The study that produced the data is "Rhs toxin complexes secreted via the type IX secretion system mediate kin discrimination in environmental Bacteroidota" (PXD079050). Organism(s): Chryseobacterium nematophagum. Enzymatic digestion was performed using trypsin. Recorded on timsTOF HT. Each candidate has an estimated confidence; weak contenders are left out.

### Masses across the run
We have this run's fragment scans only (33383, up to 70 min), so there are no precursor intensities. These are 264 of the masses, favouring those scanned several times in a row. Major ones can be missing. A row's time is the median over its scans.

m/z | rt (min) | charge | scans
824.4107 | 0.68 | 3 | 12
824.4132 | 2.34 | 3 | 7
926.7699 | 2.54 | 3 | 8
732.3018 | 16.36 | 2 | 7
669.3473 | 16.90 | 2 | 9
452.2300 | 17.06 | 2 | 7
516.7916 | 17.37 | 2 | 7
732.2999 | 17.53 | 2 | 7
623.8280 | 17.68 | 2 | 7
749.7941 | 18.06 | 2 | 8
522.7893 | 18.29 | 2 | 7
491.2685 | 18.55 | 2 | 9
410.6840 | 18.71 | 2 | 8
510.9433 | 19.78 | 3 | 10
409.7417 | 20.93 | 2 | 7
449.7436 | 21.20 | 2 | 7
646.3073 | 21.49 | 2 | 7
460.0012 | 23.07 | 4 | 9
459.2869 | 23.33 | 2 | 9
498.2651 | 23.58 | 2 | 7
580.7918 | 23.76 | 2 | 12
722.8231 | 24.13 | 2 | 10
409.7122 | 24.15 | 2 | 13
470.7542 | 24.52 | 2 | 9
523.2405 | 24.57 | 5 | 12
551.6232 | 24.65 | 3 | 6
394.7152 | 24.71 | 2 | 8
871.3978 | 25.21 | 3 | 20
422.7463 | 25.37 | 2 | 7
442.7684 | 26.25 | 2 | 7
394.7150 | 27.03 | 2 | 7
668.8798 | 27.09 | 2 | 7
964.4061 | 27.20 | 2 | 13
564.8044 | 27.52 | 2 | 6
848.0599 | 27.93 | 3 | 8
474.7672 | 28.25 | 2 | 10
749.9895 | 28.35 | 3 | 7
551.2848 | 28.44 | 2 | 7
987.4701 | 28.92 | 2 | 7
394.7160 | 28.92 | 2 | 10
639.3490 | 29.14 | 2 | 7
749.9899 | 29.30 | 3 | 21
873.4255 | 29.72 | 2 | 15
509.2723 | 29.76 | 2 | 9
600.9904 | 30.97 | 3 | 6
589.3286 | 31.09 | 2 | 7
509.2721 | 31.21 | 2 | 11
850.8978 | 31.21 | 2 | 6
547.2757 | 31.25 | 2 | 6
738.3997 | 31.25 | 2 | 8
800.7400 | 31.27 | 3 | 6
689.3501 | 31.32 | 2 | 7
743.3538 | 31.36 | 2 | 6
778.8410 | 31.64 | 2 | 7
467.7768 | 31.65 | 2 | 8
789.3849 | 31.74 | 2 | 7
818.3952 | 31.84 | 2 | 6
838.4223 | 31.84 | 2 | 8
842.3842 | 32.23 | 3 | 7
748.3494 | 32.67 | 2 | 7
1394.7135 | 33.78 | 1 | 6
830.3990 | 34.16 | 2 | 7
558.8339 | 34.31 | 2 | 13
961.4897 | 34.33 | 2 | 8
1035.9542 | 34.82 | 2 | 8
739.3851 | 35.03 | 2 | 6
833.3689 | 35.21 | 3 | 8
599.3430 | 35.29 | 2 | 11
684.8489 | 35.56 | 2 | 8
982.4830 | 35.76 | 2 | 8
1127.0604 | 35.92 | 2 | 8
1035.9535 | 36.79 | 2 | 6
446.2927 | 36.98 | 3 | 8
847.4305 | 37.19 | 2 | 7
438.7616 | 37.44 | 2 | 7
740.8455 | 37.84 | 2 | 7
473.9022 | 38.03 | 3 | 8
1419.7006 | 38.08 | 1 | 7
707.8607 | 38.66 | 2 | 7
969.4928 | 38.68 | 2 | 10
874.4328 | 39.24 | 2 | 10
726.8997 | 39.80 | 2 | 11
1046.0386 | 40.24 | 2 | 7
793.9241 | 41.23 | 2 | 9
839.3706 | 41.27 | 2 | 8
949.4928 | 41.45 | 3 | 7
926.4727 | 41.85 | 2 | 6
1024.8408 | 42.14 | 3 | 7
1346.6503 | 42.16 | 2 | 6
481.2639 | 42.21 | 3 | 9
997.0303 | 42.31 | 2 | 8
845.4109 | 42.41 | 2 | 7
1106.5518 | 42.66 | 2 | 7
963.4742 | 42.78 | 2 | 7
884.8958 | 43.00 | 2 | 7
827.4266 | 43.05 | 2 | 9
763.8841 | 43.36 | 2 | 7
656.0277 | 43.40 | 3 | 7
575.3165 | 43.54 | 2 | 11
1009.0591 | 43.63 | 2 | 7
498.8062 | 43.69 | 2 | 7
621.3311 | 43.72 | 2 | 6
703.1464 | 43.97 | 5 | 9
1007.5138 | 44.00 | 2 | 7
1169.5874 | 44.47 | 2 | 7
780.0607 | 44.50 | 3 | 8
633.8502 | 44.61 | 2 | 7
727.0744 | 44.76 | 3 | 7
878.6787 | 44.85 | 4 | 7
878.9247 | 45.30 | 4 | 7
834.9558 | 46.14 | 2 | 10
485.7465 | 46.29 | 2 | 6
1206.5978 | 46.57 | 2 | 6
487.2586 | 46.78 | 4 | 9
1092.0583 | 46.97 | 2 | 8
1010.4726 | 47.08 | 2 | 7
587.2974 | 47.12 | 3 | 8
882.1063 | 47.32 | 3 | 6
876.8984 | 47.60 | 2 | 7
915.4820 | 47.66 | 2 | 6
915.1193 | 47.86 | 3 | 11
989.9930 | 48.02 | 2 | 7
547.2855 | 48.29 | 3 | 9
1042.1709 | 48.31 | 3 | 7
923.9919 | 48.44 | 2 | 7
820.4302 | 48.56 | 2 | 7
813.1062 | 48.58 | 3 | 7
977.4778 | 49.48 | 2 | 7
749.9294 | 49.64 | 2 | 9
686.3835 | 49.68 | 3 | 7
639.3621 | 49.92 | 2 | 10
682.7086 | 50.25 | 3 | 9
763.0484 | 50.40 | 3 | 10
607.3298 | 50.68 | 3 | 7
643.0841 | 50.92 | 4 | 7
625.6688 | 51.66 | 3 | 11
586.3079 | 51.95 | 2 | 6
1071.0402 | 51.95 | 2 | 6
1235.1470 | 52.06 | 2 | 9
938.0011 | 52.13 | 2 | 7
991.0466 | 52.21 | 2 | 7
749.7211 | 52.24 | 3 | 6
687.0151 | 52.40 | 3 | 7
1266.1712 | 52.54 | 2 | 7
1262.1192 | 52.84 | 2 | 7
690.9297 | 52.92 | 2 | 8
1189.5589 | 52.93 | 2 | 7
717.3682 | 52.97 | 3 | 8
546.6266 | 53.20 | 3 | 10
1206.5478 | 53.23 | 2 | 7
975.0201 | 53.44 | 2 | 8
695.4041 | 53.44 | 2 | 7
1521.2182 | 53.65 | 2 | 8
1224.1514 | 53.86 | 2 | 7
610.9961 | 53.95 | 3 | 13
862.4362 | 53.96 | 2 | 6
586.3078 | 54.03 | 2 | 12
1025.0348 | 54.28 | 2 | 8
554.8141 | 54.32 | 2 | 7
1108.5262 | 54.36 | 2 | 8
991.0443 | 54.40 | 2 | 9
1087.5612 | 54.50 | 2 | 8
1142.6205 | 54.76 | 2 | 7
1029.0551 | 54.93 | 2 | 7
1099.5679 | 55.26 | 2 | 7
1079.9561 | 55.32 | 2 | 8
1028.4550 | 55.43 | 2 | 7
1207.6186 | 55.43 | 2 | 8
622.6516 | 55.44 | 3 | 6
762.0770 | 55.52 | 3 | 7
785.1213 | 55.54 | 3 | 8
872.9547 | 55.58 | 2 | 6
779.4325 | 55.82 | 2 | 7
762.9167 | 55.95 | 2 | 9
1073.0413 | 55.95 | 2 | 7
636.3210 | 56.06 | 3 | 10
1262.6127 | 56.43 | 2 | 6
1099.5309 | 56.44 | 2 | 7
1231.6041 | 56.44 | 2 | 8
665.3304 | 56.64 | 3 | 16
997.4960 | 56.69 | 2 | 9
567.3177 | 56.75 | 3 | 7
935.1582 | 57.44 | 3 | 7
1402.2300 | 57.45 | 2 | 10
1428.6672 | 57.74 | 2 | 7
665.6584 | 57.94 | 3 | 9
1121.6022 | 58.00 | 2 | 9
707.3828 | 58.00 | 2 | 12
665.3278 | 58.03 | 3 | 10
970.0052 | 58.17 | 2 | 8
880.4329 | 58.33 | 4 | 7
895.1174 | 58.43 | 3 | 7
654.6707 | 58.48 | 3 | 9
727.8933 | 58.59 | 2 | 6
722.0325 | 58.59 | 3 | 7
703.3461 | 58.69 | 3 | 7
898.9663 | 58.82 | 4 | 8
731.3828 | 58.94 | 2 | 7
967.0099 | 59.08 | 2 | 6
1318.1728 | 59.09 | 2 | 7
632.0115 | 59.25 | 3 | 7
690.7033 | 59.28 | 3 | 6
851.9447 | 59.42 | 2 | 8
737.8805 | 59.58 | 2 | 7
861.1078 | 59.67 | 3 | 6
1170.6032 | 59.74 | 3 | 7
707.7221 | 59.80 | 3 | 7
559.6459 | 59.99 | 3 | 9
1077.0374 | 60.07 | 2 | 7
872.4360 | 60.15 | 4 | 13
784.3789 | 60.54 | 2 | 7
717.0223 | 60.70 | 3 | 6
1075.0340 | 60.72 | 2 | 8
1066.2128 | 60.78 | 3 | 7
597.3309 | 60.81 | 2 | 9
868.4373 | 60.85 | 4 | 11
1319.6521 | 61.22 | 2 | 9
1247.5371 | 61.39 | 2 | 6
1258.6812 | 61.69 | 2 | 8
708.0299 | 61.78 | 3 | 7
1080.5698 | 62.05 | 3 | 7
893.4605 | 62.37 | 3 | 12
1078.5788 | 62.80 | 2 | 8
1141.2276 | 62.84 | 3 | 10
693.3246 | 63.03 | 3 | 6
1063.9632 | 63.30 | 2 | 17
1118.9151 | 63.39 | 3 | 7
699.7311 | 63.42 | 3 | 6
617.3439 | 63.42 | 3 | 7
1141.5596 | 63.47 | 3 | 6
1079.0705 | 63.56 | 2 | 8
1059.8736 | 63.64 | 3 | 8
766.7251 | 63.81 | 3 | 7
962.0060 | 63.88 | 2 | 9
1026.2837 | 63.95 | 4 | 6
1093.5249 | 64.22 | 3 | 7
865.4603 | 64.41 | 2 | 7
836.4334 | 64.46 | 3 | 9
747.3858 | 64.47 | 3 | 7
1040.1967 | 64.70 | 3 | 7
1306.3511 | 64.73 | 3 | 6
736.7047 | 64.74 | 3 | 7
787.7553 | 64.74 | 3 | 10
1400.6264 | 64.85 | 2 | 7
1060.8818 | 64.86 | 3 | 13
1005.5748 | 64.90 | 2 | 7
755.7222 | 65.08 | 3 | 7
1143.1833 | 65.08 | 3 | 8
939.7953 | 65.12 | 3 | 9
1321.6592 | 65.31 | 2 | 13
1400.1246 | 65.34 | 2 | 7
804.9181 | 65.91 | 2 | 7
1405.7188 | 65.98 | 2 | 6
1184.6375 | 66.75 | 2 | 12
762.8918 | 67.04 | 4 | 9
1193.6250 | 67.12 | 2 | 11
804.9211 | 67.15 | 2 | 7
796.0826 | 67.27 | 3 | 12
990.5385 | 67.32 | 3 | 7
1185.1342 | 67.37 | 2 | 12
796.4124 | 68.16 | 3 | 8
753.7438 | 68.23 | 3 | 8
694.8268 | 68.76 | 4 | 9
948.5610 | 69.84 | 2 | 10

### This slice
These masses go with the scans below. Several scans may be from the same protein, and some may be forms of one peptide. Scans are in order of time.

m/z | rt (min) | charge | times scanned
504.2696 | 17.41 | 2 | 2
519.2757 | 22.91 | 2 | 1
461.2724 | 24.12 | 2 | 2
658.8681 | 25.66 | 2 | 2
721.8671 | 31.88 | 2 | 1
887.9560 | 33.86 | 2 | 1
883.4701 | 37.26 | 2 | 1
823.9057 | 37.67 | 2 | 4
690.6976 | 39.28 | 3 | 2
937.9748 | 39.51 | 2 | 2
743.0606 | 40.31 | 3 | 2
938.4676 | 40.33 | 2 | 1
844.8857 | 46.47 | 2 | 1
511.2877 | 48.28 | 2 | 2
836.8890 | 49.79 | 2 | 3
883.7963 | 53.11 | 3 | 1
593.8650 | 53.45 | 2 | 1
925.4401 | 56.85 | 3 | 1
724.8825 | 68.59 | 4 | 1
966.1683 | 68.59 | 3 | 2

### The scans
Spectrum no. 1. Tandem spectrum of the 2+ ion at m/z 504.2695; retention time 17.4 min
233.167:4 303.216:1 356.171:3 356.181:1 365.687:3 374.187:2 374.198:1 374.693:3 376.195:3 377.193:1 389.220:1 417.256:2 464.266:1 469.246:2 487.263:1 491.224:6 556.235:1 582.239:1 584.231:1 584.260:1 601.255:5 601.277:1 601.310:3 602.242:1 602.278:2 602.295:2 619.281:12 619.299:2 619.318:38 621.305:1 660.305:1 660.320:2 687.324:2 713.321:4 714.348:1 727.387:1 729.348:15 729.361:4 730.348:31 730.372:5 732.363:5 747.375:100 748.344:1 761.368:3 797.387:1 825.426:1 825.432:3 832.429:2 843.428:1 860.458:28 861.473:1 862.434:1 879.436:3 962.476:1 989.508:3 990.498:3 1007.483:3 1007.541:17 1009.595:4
Peptide matches:
* FLQDSNRK [fairly confident, 90%]
From: 3-phosphoglycerate dehydrogenase (D1632_09050, A0A3M7LE32)
Peak identities: 233.167 (a_2); 303.216 (y_2); 374.187 (y_6++); 389.220 (b_3); 417.256 (y_3); 487.263 (y_4-NH3); 601.310 (y_5-H2O); 602.295 (y_5-NH3); 619.318 (y_5); 729.361 (y_6-H2O); 730.348 (y_6-NH3); 747.375 (y_6); 843.428 (y_7-NH3); 860.458 (y_7)

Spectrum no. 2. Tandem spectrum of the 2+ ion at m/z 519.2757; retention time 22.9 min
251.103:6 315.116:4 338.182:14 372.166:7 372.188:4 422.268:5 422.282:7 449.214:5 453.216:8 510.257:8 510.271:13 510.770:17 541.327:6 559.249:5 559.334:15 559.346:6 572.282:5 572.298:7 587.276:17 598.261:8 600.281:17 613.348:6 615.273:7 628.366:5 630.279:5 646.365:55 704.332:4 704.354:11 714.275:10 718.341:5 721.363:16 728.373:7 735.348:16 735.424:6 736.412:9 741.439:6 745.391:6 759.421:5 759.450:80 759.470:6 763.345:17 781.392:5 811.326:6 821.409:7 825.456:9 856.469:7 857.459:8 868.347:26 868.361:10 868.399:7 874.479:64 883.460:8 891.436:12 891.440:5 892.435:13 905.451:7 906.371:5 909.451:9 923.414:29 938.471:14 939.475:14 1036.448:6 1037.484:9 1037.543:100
Peptide matches:
* YDLSHFKK [confident, 99%]
From: Propionyl-CoA synthetase (prpE, A0A3M7LC65)
Peak identities: 251.103 (a_2); 338.182 (int. LSH); 372.166 (int. SHF); 422.282 (y_3); 510.271 (prec-H2O++); 510.770 (prec-H2O++ iso1); 541.327 (y_4-H2O); 559.334 (y_4); 598.261 (b_5-H2O); 646.365 (y_5); 735.348 (a_6); 741.439 (y_6-H2O); 759.450 (y_6); 763.345 (b_6); 856.469 (y_7-H2O); 857.459 (y_7-NH3); 874.479 (y_7); 891.436 (b_7); 892.435 (b_7 iso1); 1037.543 (prec)

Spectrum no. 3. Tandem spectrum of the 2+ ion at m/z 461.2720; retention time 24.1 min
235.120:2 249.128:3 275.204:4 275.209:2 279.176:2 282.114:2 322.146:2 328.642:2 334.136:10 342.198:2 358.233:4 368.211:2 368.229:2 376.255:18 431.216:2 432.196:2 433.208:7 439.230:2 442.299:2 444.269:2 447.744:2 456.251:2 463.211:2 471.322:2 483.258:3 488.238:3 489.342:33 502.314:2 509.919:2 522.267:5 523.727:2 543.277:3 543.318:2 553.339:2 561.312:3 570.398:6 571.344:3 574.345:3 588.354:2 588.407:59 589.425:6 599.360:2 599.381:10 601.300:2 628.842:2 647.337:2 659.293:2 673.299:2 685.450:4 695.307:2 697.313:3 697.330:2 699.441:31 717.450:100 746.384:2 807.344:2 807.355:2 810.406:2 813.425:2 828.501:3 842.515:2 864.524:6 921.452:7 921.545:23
Peptide matches:
* GFEVITKK [confident, 99%]
From: 3-phosphoglycerate dehydrogenase (D1632_09050, A0A3M7LE32)
Peak identities: 275.209 (y_2); 334.136 (b_3); 376.255 (y_3); 433.208 (b_4); 442.299 (int. VITK); 471.322 (y_4-H2O); 489.342 (y_4); 570.398 (y_5-H2O); 588.407 (y_5); 647.337 (b_6); 699.441 (y_6-H2O); 717.450 (y_6); 864.524 (y_7); 921.545 (prec)

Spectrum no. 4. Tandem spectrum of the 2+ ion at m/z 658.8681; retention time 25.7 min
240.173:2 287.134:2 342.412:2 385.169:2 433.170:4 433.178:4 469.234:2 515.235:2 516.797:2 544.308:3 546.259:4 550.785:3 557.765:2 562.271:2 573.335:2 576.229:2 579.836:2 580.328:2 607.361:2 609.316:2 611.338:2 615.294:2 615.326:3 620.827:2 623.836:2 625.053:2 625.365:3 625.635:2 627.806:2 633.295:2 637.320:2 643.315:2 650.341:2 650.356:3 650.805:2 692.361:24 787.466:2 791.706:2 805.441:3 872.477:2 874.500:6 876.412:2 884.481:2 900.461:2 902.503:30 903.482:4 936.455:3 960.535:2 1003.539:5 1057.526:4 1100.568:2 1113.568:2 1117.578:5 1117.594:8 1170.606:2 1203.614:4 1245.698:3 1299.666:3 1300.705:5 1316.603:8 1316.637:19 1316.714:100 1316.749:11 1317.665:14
Peptide matches:
* ASAGKPIPGYDIK [confident, 99%]
From: Propionyl-CoA synthetase (prpE, A0A3M7LC65)
Peak identities: 287.134 (b_4); 433.170 (int. PGYD); 544.308 (y_10++); 579.836 (y_11++); 607.361 (b_7-H2O); 625.365 (b_7); 650.356 (prec-NH3++); 692.361 (y_6); 805.441 (y_7); 884.481 (y_8-H2O); 902.503 (y_8); 1057.526 (b_11); 1170.606 (b_12); 1245.698 (y_12); 1316.714 (prec)

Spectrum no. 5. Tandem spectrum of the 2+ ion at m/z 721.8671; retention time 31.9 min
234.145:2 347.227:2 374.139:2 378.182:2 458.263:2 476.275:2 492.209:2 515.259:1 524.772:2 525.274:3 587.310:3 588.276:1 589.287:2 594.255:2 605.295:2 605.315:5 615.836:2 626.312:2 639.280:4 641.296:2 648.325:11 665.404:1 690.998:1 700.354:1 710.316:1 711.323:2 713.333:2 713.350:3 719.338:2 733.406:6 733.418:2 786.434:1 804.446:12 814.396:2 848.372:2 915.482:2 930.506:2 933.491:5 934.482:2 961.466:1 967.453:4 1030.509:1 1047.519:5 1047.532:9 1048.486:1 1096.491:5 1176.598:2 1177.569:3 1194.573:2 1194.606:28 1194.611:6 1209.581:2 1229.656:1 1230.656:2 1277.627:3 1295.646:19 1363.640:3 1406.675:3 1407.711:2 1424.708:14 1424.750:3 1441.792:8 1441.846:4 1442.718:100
Peptide matches:
* FTFNEAKEEISK [confident, 99%]
From: Propionyl-CoA synthetase (prpE, A0A3M7LC65)
Peak identities: 234.145 (y_2); 347.227 (y_3); 378.182 (b_3-H2O); 458.263 (y_4-H2O); 476.275 (y_4); 492.209 (int. TFNE); 515.259 (y_9-H2O++); 587.310 (y_5-H2O); 589.287 (y_10-NH3++); 605.295 (b_10++); 605.315 (y_5); 639.280 (b_5); 648.325 (y_11++); 710.316 (b_6); 713.350 (prec-NH3++); 733.406 (y_6); 786.434 (y_7-H2O); 804.446 (y_7); 915.482 (y_8-H2O); 933.491 (y_8); 967.453 (b_8); 1030.509 (y_9-NH3); 1047.532 (y_9); 1096.491 (b_9); 1176.598 (y_10-H2O); 1177.569 (y_10-NH3); 1194.606 (y_10); 1209.581 (b_10); 1277.627 (y_11-H2O); 1295.646 (y_11); 1442.718 (prec)

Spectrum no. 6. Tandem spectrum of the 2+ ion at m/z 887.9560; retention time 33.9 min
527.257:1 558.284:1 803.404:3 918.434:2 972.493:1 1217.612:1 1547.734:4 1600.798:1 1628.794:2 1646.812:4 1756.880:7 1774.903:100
Peptide matches:
* KVSQDSLVDYINEHK [confident, 99%]
From: 3-phosphoglycerate dehydrogenase (D1632_09050, A0A3M7LE32)
Peak identities: 527.257 (y_4); 558.284 (b_5); 803.404 (y_6); 918.434 (y_7); 972.493 (b_9); 1217.612 (y_10); 1547.734 (y_13); 1600.798 (a_14); 1628.794 (b_14); 1646.812 (y_14); 1774.903 (prec)

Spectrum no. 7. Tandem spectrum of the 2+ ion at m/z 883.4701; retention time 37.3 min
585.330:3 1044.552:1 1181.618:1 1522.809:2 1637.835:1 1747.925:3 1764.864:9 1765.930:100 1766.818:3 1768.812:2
Peptide matches:
* KDIIDHC(cam)PSLEIIGR [fairly confident, 90%]
From: 3-phosphoglycerate dehydrogenase (D1632_09050, A0A3M7LE32)
Peak identities: 585.330 (b_5); 1044.552 (y_9); 1181.618 (y_10); 1522.809 (y_13); 1637.835 (y_14); 1765.930 (prec)

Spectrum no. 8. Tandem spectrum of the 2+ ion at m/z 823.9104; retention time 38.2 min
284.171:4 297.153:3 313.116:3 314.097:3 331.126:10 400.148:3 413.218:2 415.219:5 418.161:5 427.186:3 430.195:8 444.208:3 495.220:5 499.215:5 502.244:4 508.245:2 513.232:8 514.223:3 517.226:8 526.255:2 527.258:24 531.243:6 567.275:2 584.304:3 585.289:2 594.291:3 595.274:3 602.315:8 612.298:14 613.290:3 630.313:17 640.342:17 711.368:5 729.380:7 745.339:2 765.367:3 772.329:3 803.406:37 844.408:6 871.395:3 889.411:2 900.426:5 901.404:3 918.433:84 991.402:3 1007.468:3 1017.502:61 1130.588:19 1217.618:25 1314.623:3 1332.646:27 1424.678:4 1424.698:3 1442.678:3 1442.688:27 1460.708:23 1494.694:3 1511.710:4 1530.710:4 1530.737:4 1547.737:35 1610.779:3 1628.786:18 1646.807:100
Against scan 6, the neutral mass is about 128.09 Da lighter. Recurring here: scan 6's y_4, y_6, y_7, y_10 and y_13. Shifted by that mass: scan 6's b_5 to 430.195 (b_4 here), b_9 to 844.408 (b_8 here).
Peptide matches:
* VSQDSLVDYINEHK [confident, 99%]
From: 3-phosphoglycerate dehydrogenase (D1632_09050, A0A3M7LE32)
Peak identities: 284.171 (y_2); 297.153 (b_3-H2O); 313.116 (int. SQD-H2O); 331.126 (int. SQD); 413.218 (y_3); 415.219 (int. DSLV); 430.195 (b_4); 444.208 (int. QDSL); 499.215 (b_5-H2O); 517.226 (b_5); 527.258 (y_4); 602.315 (a_6); 612.298 (b_6-H2O); 613.290 (b_6-NH3); 630.313 (b_6); 640.342 (y_5); 711.368 (b_7-H2O); 729.380 (b_7); 765.367 (y_13-H2O++); 803.406 (y_6); 844.408 (b_8); 900.426 (y_7-H2O); 901.404 (y_7-NH3); 918.433 (y_7); 1007.468 (b_9); 1017.502 (y_8); 1130.588 (y_9); 1217.618 (y_10); 1332.646 (y_11); 1442.688 (y_12-H2O); 1460.708 (y_12); 1530.710 (y_13-NH3); 1547.737 (y_13); 1646.807 (prec)

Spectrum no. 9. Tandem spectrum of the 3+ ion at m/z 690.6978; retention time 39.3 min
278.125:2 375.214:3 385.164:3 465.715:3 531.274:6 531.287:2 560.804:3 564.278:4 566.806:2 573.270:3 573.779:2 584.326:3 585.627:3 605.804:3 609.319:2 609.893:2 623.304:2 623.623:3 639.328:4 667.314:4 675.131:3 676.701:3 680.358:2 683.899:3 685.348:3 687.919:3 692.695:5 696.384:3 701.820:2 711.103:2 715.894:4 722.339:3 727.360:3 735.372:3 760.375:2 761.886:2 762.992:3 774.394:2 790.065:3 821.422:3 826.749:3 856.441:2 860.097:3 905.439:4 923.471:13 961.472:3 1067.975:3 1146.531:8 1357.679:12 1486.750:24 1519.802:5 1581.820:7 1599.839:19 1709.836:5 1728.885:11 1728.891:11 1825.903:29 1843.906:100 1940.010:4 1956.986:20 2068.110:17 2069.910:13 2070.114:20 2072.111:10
Peptide matches:
* LIDELQLVRDENTPADTK [fairly confident, 90%]
From: Dipeptidyl-peptidase (D1632_02590, A0A3M7LFP6)
Peak identities: 531.274 (y_5); 573.779 (y_10++); 584.326 (b_5); 623.304 (y_11++); 735.372 (y_13-NH3++); 761.886 (b_13-NH3++); 856.441 (y_15-NH3++); 1146.531 (y_10); 1486.750 (y_13); 1581.820 (y_14-H2O); 1599.839 (y_14); 1728.885 (y_15); 1825.903 (y_16-H2O); 1843.906 (y_16); 1956.986 (y_17)

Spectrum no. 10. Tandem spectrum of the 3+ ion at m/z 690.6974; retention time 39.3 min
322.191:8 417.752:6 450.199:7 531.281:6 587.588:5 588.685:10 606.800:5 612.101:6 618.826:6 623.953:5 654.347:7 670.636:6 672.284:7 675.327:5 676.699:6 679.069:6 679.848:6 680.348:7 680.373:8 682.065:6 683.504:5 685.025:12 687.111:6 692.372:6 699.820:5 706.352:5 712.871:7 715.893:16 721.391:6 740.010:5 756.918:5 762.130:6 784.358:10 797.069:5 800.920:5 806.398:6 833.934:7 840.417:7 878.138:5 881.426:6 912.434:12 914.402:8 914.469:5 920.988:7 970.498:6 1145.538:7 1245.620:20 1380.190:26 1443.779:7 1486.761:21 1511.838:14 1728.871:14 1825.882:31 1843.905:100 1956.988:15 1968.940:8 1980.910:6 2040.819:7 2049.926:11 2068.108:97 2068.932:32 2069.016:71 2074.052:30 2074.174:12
Same precursor as scan 9 and at about the same time. Shared peaks include scan 9's y_5, y_13, y_15, y_16 and y_17.
Peptide matches:
* LIDELQLVRDENTPADTK [fairly confident, 90%]
From: Dipeptidyl-peptidase (D1632_02590, A0A3M7LFP6)
Peak identities: 531.281 (y_5); 654.347 (b_11-NH3++); 679.848 (y_12++); 680.348 (y_12++ iso1); 685.025 (prec-NH3+++); 970.498 (y_17-NH3++); 1245.620 (y_11); 1486.761 (y_13); 1728.871 (y_15); 1825.882 (y_16-H2O); 1843.905 (y_16); 1956.988 (y_17)

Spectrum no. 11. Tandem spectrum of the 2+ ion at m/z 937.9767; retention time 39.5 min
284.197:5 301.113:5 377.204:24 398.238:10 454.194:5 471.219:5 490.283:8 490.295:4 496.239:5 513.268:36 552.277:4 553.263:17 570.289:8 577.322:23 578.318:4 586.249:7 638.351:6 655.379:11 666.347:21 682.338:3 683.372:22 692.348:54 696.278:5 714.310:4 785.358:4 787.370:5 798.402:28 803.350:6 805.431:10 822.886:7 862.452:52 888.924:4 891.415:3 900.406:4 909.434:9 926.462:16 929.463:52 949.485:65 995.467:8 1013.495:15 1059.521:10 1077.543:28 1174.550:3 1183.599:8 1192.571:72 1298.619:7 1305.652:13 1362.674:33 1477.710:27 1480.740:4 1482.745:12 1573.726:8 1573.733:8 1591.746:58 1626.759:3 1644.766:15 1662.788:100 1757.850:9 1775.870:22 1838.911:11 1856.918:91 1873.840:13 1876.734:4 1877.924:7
Peptide matches:
* VLANDGLDQSGIDSLTEK [confident, 99%]
From: 3-phosphoglycerate dehydrogenase (D1632_09050, A0A3M7LE32)
Peak identities: 284.197 (b_3); 301.113 (int. AND); 377.204 (y_3); 398.238 (b_4); 490.283 (y_4); 496.239 (b_5-NH3); 513.268 (b_5); 552.277 (b_6-H2O); 553.263 (b_6-NH3); 570.289 (b_6); 577.322 (y_5); 655.379 (a_7); 666.347 (b_7-NH3); 683.372 (b_7); 692.348 (y_6); 787.370 (y_15-H2O++); 798.402 (b_8); 805.431 (y_7); 822.886 (y_16-H2O++); 862.452 (y_8); 909.434 (b_9-NH3); 926.462 (b_9); 929.463 (prec-NH3++); 949.485 (y_9); 1013.495 (b_10); 1077.543 (y_10); 1174.550 (y_11-H2O); 1183.599 (b_12); 1192.571 (y_11); 1298.619 (b_13); 1305.652 (y_12); 1362.674 (y_13); 1477.710 (y_14); 1480.740 (b_15-H2O); 1573.733 (y_15-H2O); 1591.746 (y_15); 1644.766 (y_16-H2O); 1662.788 (y_16); 1757.850 (y_17-H2O); 1775.870 (y_17)

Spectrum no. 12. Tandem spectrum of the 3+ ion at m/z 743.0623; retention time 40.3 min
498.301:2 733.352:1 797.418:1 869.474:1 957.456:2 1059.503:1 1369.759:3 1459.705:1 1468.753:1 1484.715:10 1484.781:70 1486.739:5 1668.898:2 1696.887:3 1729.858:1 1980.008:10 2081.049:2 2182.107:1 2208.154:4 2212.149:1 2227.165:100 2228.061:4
Peptide matches:
* RLIDELQ(deam)LVRDENTPADTK [leaning, 65%]
* another sequence or form [doubtful, 35%]
From: Dipeptidyl-peptidase (D1632_02590, A0A3M7LFP6), if the peptide is right
Peak identities: 498.301 (b_4); 869.474 (b_7); 1668.898 (a_14); 1696.887 (b_14); 1729.858 (y_15); 1980.008 (b_17); 2081.049 (b_18); 2227.165 (prec)

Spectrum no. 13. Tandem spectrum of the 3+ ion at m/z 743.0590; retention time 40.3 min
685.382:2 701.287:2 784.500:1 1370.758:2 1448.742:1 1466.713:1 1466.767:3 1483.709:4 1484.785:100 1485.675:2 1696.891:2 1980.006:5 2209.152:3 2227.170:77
Peptide matches: none found

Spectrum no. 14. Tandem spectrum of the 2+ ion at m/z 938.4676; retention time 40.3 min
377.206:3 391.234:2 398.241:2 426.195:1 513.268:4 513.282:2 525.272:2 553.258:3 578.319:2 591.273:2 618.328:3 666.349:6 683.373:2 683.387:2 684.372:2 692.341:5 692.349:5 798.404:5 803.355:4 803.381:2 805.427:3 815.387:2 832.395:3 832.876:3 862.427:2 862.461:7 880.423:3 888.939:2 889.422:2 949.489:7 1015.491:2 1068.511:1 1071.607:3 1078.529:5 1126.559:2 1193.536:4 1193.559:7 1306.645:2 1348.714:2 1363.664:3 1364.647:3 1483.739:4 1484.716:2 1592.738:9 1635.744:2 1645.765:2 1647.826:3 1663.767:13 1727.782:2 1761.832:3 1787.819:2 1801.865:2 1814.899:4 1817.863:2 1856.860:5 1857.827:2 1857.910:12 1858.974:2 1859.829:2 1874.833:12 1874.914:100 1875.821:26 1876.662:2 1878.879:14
Compared with scan 11, this peptide measures about 0.98 Da heavier. Recurring here: scan 11's b_5, b_7, b_8, y_3, y_6, y_7, y_8 and y_9. Moved by the same mass: scan 11's y_10 to 1078.529, y_11 to 1193.559, y_12 to 1306.645, y_13 to 1363.664, y_15 to 1592.738.
Peptide matches:
* VLANDGLDQ(deam)SGIDSLTEK [confident, 99%]
From: 3-phosphoglycerate dehydrogenase (D1632_09050, A0A3M7LE32)
Peak identities: 377.206 (y_3); 398.241 (b_4); 513.268 (b_5); 553.258 (b_6-NH3); 666.349 (b_7-NH3); 683.373 (b_7); 692.349 (y_6); 798.404 (b_8); 805.427 (y_7); 832.395 (y_16++); 862.461 (y_8); 880.423 (y_17-NH3++); 888.939 (y_17++); 949.489 (y_9); 1078.529 (y_10); 1193.559 (y_11); 1306.645 (y_12); 1363.664 (y_13); 1592.738 (y_15); 1645.765 (y_16-H2O); 1663.767 (y_16)

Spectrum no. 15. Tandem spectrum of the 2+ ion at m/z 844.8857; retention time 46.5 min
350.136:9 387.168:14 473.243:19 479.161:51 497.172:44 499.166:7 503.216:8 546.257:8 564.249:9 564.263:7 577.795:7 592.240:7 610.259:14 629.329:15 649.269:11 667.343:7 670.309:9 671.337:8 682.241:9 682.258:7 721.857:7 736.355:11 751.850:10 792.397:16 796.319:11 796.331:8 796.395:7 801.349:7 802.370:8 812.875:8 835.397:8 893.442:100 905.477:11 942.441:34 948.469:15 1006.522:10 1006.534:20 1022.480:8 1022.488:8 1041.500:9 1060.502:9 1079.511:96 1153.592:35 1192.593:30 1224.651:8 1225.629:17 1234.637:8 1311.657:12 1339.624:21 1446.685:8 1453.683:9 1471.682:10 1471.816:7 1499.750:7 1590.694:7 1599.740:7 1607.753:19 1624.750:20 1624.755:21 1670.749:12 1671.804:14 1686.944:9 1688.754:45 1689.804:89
Peptide matches:
* EGYM(ox)IGEPEFEIMK [confident, 99%]
From: 3-phosphoglycerate dehydrogenase (D1632_09050, A0A3M7LE32)
Peak identities: 350.136 (b_3); 479.161 (b_4-H2O); 497.172 (b_4); 503.216 (int. EPEF); 546.257 (b_5-CH4SO); 592.240 (b_5-H2O); 610.259 (b_5); 649.269 (b_6-H2O); 667.343 (y_5); 670.309 (y_11++); 751.850 (y_12++); 796.319 (b_7); 796.395 (y_6); 893.442 (y_7); 1022.488 (y_8); 1079.511 (y_9); 1192.593 (y_10); 1339.624 (y_11); 1688.754 (prec)

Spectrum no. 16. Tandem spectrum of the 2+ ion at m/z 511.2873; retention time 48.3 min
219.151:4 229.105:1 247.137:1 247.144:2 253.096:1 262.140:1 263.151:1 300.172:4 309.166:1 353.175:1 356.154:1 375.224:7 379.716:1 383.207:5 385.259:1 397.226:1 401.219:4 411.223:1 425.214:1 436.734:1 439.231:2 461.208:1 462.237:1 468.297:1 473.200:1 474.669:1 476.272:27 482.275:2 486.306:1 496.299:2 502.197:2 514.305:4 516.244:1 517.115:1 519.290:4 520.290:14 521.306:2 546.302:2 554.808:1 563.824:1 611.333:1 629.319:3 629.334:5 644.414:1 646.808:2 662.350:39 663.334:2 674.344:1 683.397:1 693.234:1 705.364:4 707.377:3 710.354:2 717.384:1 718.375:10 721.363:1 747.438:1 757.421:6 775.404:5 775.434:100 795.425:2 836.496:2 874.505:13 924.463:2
Peptide matches:
* FVLWTIDK [confident, 99%]
From: Dipeptidyl-peptidase (D1632_02590, A0A3M7LFP6)
Peak identities: 219.151 (a_2); 247.144 (b_2); 262.140 (y_2); 300.172 (int. LW); 375.224 (y_3); 383.207 (int. LWT-H2O); 401.219 (int. LWT); 476.272 (y_4); 514.305 (int. LWTI); 516.244 (int. WTID); 546.302 (b_4); 662.350 (y_5); 757.421 (y_6-H2O); 775.434 (y_6); 874.505 (y_7)

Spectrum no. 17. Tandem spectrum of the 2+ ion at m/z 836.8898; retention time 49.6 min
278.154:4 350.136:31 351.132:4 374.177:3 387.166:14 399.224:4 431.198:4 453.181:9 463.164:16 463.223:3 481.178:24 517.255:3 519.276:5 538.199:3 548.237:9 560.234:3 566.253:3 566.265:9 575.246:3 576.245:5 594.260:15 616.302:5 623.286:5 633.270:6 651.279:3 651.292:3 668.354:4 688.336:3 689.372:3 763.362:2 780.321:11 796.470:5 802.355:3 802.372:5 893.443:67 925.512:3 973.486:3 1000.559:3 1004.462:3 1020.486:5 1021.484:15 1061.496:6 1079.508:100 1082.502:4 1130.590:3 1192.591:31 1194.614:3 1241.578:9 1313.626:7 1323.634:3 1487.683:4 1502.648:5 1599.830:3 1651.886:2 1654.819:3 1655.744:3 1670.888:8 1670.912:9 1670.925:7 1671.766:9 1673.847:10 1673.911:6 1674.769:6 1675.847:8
Compared with scan 15, this peptide measures about 15.99 Da lighter. The peaks in common include that scan's b_3, y_7, y_9 and y_10. Shifted by that mass: scan 15's b_4 to 481.178, b_5 to 594.260, b_7 to 780.321, y_11 to 1323.634.
Peptide matches:
* EGYMIGEPEFEIMK [fairly confident, 90%]
From: 3-phosphoglycerate dehydrogenase (D1632_09050, A0A3M7LE32)
Peak identities: 278.154 (y_2); 350.136 (b_3); 374.177 (int. EIM); 431.198 (int. MIGE); 453.181 (a_4); 463.164 (b_4-H2O); 481.178 (b_4); 566.265 (a_5); 576.245 (b_5-H2O); 594.260 (b_5); 616.302 (int. PEFEI); 623.286 (a_6); 633.270 (b_6-H2O); 651.279 (b_6); 763.362 (y_13-H2O++); 780.321 (b_7); 893.443 (y_7); 1061.496 (y_9-H2O); 1079.508 (y_9); 1192.591 (y_10); 1323.634 (y_11)

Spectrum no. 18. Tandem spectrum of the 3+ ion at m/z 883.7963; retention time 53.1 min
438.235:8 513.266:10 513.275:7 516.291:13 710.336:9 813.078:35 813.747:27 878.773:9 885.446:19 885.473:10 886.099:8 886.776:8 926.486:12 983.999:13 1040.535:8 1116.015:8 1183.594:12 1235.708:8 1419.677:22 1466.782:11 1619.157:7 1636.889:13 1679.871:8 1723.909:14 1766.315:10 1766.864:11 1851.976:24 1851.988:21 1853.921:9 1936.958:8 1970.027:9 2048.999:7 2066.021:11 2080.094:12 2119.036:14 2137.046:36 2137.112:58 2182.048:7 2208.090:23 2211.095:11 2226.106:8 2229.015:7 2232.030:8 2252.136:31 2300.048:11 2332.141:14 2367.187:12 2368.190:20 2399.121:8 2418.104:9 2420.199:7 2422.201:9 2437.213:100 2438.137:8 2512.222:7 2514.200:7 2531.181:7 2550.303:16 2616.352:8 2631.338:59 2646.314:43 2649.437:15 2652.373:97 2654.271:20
Against scan 11, this peptide measures about 774.43 Da heavier. Shared peaks include that scan's b_5 and b_12. Shifted by that mass: that scan's y_6 to 1466.782 (y_13 here), y_8 to 1636.889 (y_15 here), y_9 to 1723.909 (y_16 here), y_10 to 1851.976 (y_17 here), y_12 to 2080.094 (y_19 here).
Peptide matches:
* VLANDGLDQSGIDSLTEKGFEVITK [fairly confident, 90%]
From: 3-phosphoglycerate dehydrogenase (D1632_09050, A0A3M7LE32)
Peak identities: 513.266 (b_5); 813.078 (y_23+++); 926.486 (y_17++); 983.999 (y_18++); 1040.535 (y_19++); 1183.594 (b_12); 1466.782 (y_13); 1636.889 (y_15); 1723.909 (y_16); 1851.976 (y_17); 2080.094 (y_19); 2137.112 (y_20); 2252.136 (y_21); 2420.199 (y_23-NH3); 2437.213 (y_23); 2550.303 (y_24)

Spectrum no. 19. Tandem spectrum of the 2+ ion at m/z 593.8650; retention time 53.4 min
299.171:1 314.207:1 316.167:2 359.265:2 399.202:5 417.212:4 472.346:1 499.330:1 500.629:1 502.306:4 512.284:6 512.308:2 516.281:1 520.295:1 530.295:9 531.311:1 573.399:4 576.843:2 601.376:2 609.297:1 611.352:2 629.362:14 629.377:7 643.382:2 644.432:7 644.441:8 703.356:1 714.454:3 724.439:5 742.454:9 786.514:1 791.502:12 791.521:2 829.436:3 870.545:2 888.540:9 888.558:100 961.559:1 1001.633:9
Peptide matches:
* GQIPFATLVLK [confident, 99%]
From: Propionyl-CoA synthetase (prpE, A0A3M7LC65)
Peak identities: 299.171 (b_3); 314.207 (y_6-NH3++); 316.167 (int. PFA); 359.265 (y_3); 417.212 (int. PFAT); 472.346 (y_4); 530.295 (int. PFATL); 573.399 (y_5); 629.362 (int. PFATLV); 644.432 (y_6); 791.502 (y_7); 870.545 (y_8-H2O); 888.558 (y_8); 1001.633 (y_9)

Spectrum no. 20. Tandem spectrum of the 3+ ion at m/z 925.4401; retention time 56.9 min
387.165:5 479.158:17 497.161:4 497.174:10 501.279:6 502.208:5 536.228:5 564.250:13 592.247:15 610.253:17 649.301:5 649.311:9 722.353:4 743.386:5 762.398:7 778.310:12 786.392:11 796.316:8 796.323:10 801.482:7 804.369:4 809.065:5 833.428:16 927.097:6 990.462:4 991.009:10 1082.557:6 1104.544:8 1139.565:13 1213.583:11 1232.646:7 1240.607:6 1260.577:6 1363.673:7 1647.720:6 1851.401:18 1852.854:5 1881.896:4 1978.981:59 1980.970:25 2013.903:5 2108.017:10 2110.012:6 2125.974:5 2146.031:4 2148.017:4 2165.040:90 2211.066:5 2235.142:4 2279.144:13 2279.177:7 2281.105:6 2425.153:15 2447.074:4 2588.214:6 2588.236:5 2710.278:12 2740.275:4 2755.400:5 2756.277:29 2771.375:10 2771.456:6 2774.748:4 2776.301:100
Relative to scan 15, the neutral mass is about 1085.54 Da heavier. Recurring here: that scan's b_4, b_5 and b_7. Moved by the same mass: that scan's y_7 to 1978.981 (y_17 here), y_8 to 2108.017 (y_18 here), y_9 to 2165.040 (y_19 here), y_11 to 2425.153 (y_21 here).
Peptide matches:
* EGYM(ox)IGEPEFEIMKDGVAIINC(cam)SR [confident, 99%]
From: 3-phosphoglycerate dehydrogenase (D1632_09050, A0A3M7LE32)
Peak identities: 479.158 (b_4-H2O); 497.174 (b_4); 536.228 (y_4); 592.247 (b_5-H2O); 610.253 (b_5); 649.311 (y_5); 762.398 (y_6); 778.310 (b_7-H2O); 796.316 (b_7); 833.428 (y_7); 1104.544 (y_10); 1139.565 (y_20++); 1232.646 (y_11); 1363.673 (y_12); 1881.896 (y_16); 1978.981 (y_17); 2108.017 (y_18); 2125.974 (b_19); 2148.017 (y_19-NH3); 2165.040 (y_19); 2425.153 (y_21); 2588.214 (y_22)

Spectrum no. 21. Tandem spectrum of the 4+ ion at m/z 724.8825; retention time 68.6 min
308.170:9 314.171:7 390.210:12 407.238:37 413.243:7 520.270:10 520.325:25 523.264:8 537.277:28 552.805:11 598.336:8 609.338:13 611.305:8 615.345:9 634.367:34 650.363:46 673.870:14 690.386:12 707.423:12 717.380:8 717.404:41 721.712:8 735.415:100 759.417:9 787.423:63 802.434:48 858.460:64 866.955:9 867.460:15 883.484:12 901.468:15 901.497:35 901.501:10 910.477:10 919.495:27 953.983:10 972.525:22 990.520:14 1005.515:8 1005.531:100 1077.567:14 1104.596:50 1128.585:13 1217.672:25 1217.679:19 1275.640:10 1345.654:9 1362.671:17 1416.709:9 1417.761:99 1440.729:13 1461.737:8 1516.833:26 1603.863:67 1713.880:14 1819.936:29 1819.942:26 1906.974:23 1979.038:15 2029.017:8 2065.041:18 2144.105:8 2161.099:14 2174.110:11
Peptide matches:
* GIHVINTPSASSESVAELVFAHLFSGAR [confident, 99%]
From: 3-phosphoglycerate dehydrogenase (D1632_09050, A0A3M7LE32)
Peak identities: 308.170 (b_3); 314.171 (int. AEL); 390.210 (y_4); 407.238 (b_4); 413.243 (int. VAEL); 520.325 (b_5); 537.277 (y_5); 552.805 (y_10++); 609.338 (y_11++); 634.367 (b_6); 650.363 (y_6); 673.870 (y_12++); 707.423 (a_7); 717.404 (b_7-H2O); 735.415 (b_7); 787.423 (y_7); 802.434 (y_15++); 858.460 (y_8); 866.955 (y_16++); 867.460 (y_16++ iso1); 901.468 (y_17-H2O++); 901.497 (b_9-H2O); 910.477 (y_17++); 919.495 (b_9); 953.983 (y_18++); 972.525 (b_10-H2O); 1005.531 (y_9); 1077.567 (b_11); 1104.596 (y_10); 1217.679 (y_11); 1275.640 (b_13-H2O); 1362.671 (b_14-H2O); 1417.761 (y_13); 1461.737 (b_15-H2O); 1516.833 (y_14); 1603.863 (y_15); 1819.936 (y_17); 1906.974 (y_18); 2065.041 (y_20); 2144.105 (y_21-H2O)

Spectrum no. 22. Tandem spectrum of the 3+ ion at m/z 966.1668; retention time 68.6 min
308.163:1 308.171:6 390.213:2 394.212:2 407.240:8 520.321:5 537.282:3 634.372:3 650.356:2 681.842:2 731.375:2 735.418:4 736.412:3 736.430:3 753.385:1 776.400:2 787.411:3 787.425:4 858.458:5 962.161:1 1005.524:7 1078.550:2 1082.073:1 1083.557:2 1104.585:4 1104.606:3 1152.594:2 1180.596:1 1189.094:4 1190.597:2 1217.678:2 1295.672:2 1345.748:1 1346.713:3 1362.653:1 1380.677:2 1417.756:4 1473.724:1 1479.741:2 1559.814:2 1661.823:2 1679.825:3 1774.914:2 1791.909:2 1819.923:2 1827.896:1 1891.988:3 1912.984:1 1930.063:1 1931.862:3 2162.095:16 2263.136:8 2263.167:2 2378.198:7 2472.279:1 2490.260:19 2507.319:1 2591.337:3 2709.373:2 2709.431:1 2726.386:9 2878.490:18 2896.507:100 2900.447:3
Same neutral mass as scan 21, at another charge and at about the same time. Shared peaks include scan 21's y_6, y_7, y_8, y_9, y_10, y_11, y_13 and y_17.
Peptide matches:
* GIHVINTPSASSESVAELVFAHLFSGAR [confident, 99%]
From: 3-phosphoglycerate dehydrogenase (D1632_09050, A0A3M7LE32)
Peak identities: 308.171 (b_3); 390.213 (y_4); 394.212 (y_7++); 407.240 (b_4); 520.321 (b_5); 537.282 (y_5); 634.372 (b_6); 650.356 (y_6); 681.842 (b_14-H2O++); 731.375 (b_15-H2O++); 735.418 (b_7); 787.425 (y_7); 858.458 (y_8); 1005.524 (y_9); 1104.585 (y_10); 1180.596 (b_23++); 1189.094 (y_23++); 1217.678 (y_11); 1346.713 (y_12); 1362.653 (b_14-H2O); 1380.677 (b_14); 1417.756 (y_13); 1479.741 (b_15); 1661.823 (b_17-H2O); 1679.825 (b_17); 1774.914 (b_18-H2O); 1819.923 (y_17); 1891.988 (b_19); 2162.095 (y_21); 2263.136 (y_22); 2472.279 (y_24-H2O); 2490.260 (y_24); 2507.319 (b_24); 2709.373 (y_26-NH3); 2726.386 (y_26); 2896.507 (prec)

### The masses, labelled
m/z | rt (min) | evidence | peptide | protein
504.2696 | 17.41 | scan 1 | FLQDSNRK | 3-phosphoglycerate dehydrogenase (A0A3M7LE32)
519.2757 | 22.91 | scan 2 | YDLSHFKK | prpE
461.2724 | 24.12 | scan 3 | GFEVITKK | 3-phosphoglycerate dehydrogenase (A0A3M7LE32)
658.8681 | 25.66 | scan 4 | ASAGKPIPGYDIK | prpE
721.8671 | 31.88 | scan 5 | FTFNEAKEEISK | prpE
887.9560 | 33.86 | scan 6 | KVSQDSLVDYINEHK | 3-phosphoglycerate dehydrogenase (A0A3M7LE32)
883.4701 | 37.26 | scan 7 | KDIIDHC(cam)PSLEIIGR | 3-phosphoglycerate dehydrogenase (A0A3M7LE32)
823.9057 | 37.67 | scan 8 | VSQDSLVDYINEHK | 3-phosphoglycerate dehydrogenase (A0A3M7LE32)
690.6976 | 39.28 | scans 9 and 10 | LIDELQLVRDENTPADTK | Dipeptidyl-peptidase (A0A3M7LFP6)
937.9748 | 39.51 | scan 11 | VLANDGLDQSGIDSLTEK | 3-phosphoglycerate dehydrogenase (A0A3M7LE32)
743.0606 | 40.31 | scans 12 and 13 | RLIDELQ(deam)LVRDENTPADTK (uncertain) | Dipeptidyl-peptidase (A0A3M7LFP6), if the peptide is right
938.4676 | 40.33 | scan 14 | VLANDGLDQ(deam)SGIDSLTEK | 3-phosphoglycerate dehydrogenase (A0A3M7LE32)
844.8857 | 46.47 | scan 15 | EGYM(ox)IGEPEFEIMK | 3-phosphoglycerate dehydrogenase (A0A3M7LE32)
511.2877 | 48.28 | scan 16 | FVLWTIDK | Dipeptidyl-peptidase (A0A3M7LFP6)
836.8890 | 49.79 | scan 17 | EGYMIGEPEFEIMK | 3-phosphoglycerate dehydrogenase (A0A3M7LE32)
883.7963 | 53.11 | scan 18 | VLANDGLDQSGIDSLTEKGFEVITK | 3-phosphoglycerate dehydrogenase (A0A3M7LE32)
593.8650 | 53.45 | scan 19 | GQIPFATLVLK | prpE
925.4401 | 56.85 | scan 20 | EGYM(ox)IGEPEFEIMKDGVAIINC(cam)SR | 3-phosphoglycerate dehydrogenase (A0A3M7LE32)
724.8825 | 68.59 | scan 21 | GIHVINTPSASSESVAELVFAHLFSGAR | 3-phosphoglycerate dehydrogenase (A0A3M7LE32)
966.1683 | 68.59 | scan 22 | GIHVINTPSASSESVAELVFAHLFSGAR | 3-phosphoglycerate dehydrogenase (A0A3M7LE32)

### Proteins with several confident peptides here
- Scans 1, 3, 6, 7, 8, 11, 14, 15, 17, 18, 20, 21 and 22: 10 peptides of 3-phosphoglycerate dehydrogenase (D1632_09050, A0A3M7LE32). These scans cover residues 3-42, 56-70, 87-122 and 222-245 of its 319 residues.
- Scans 2, 4, 5 and 19: 4 peptides of Propionyl-CoA synthetase (prpE, A0A3M7LC65). These scans cover residues 85-96, 354-361, 413-425 and 535-545 of its 628 residues.
- Scans 9, 10 and 16: 2 peptides of Dipeptidyl-peptidase (D1632_02590, A0A3M7LFP6). These scans cover residues 685-692 and 699-716 of its 733 residues. Scan 12 may belong here too.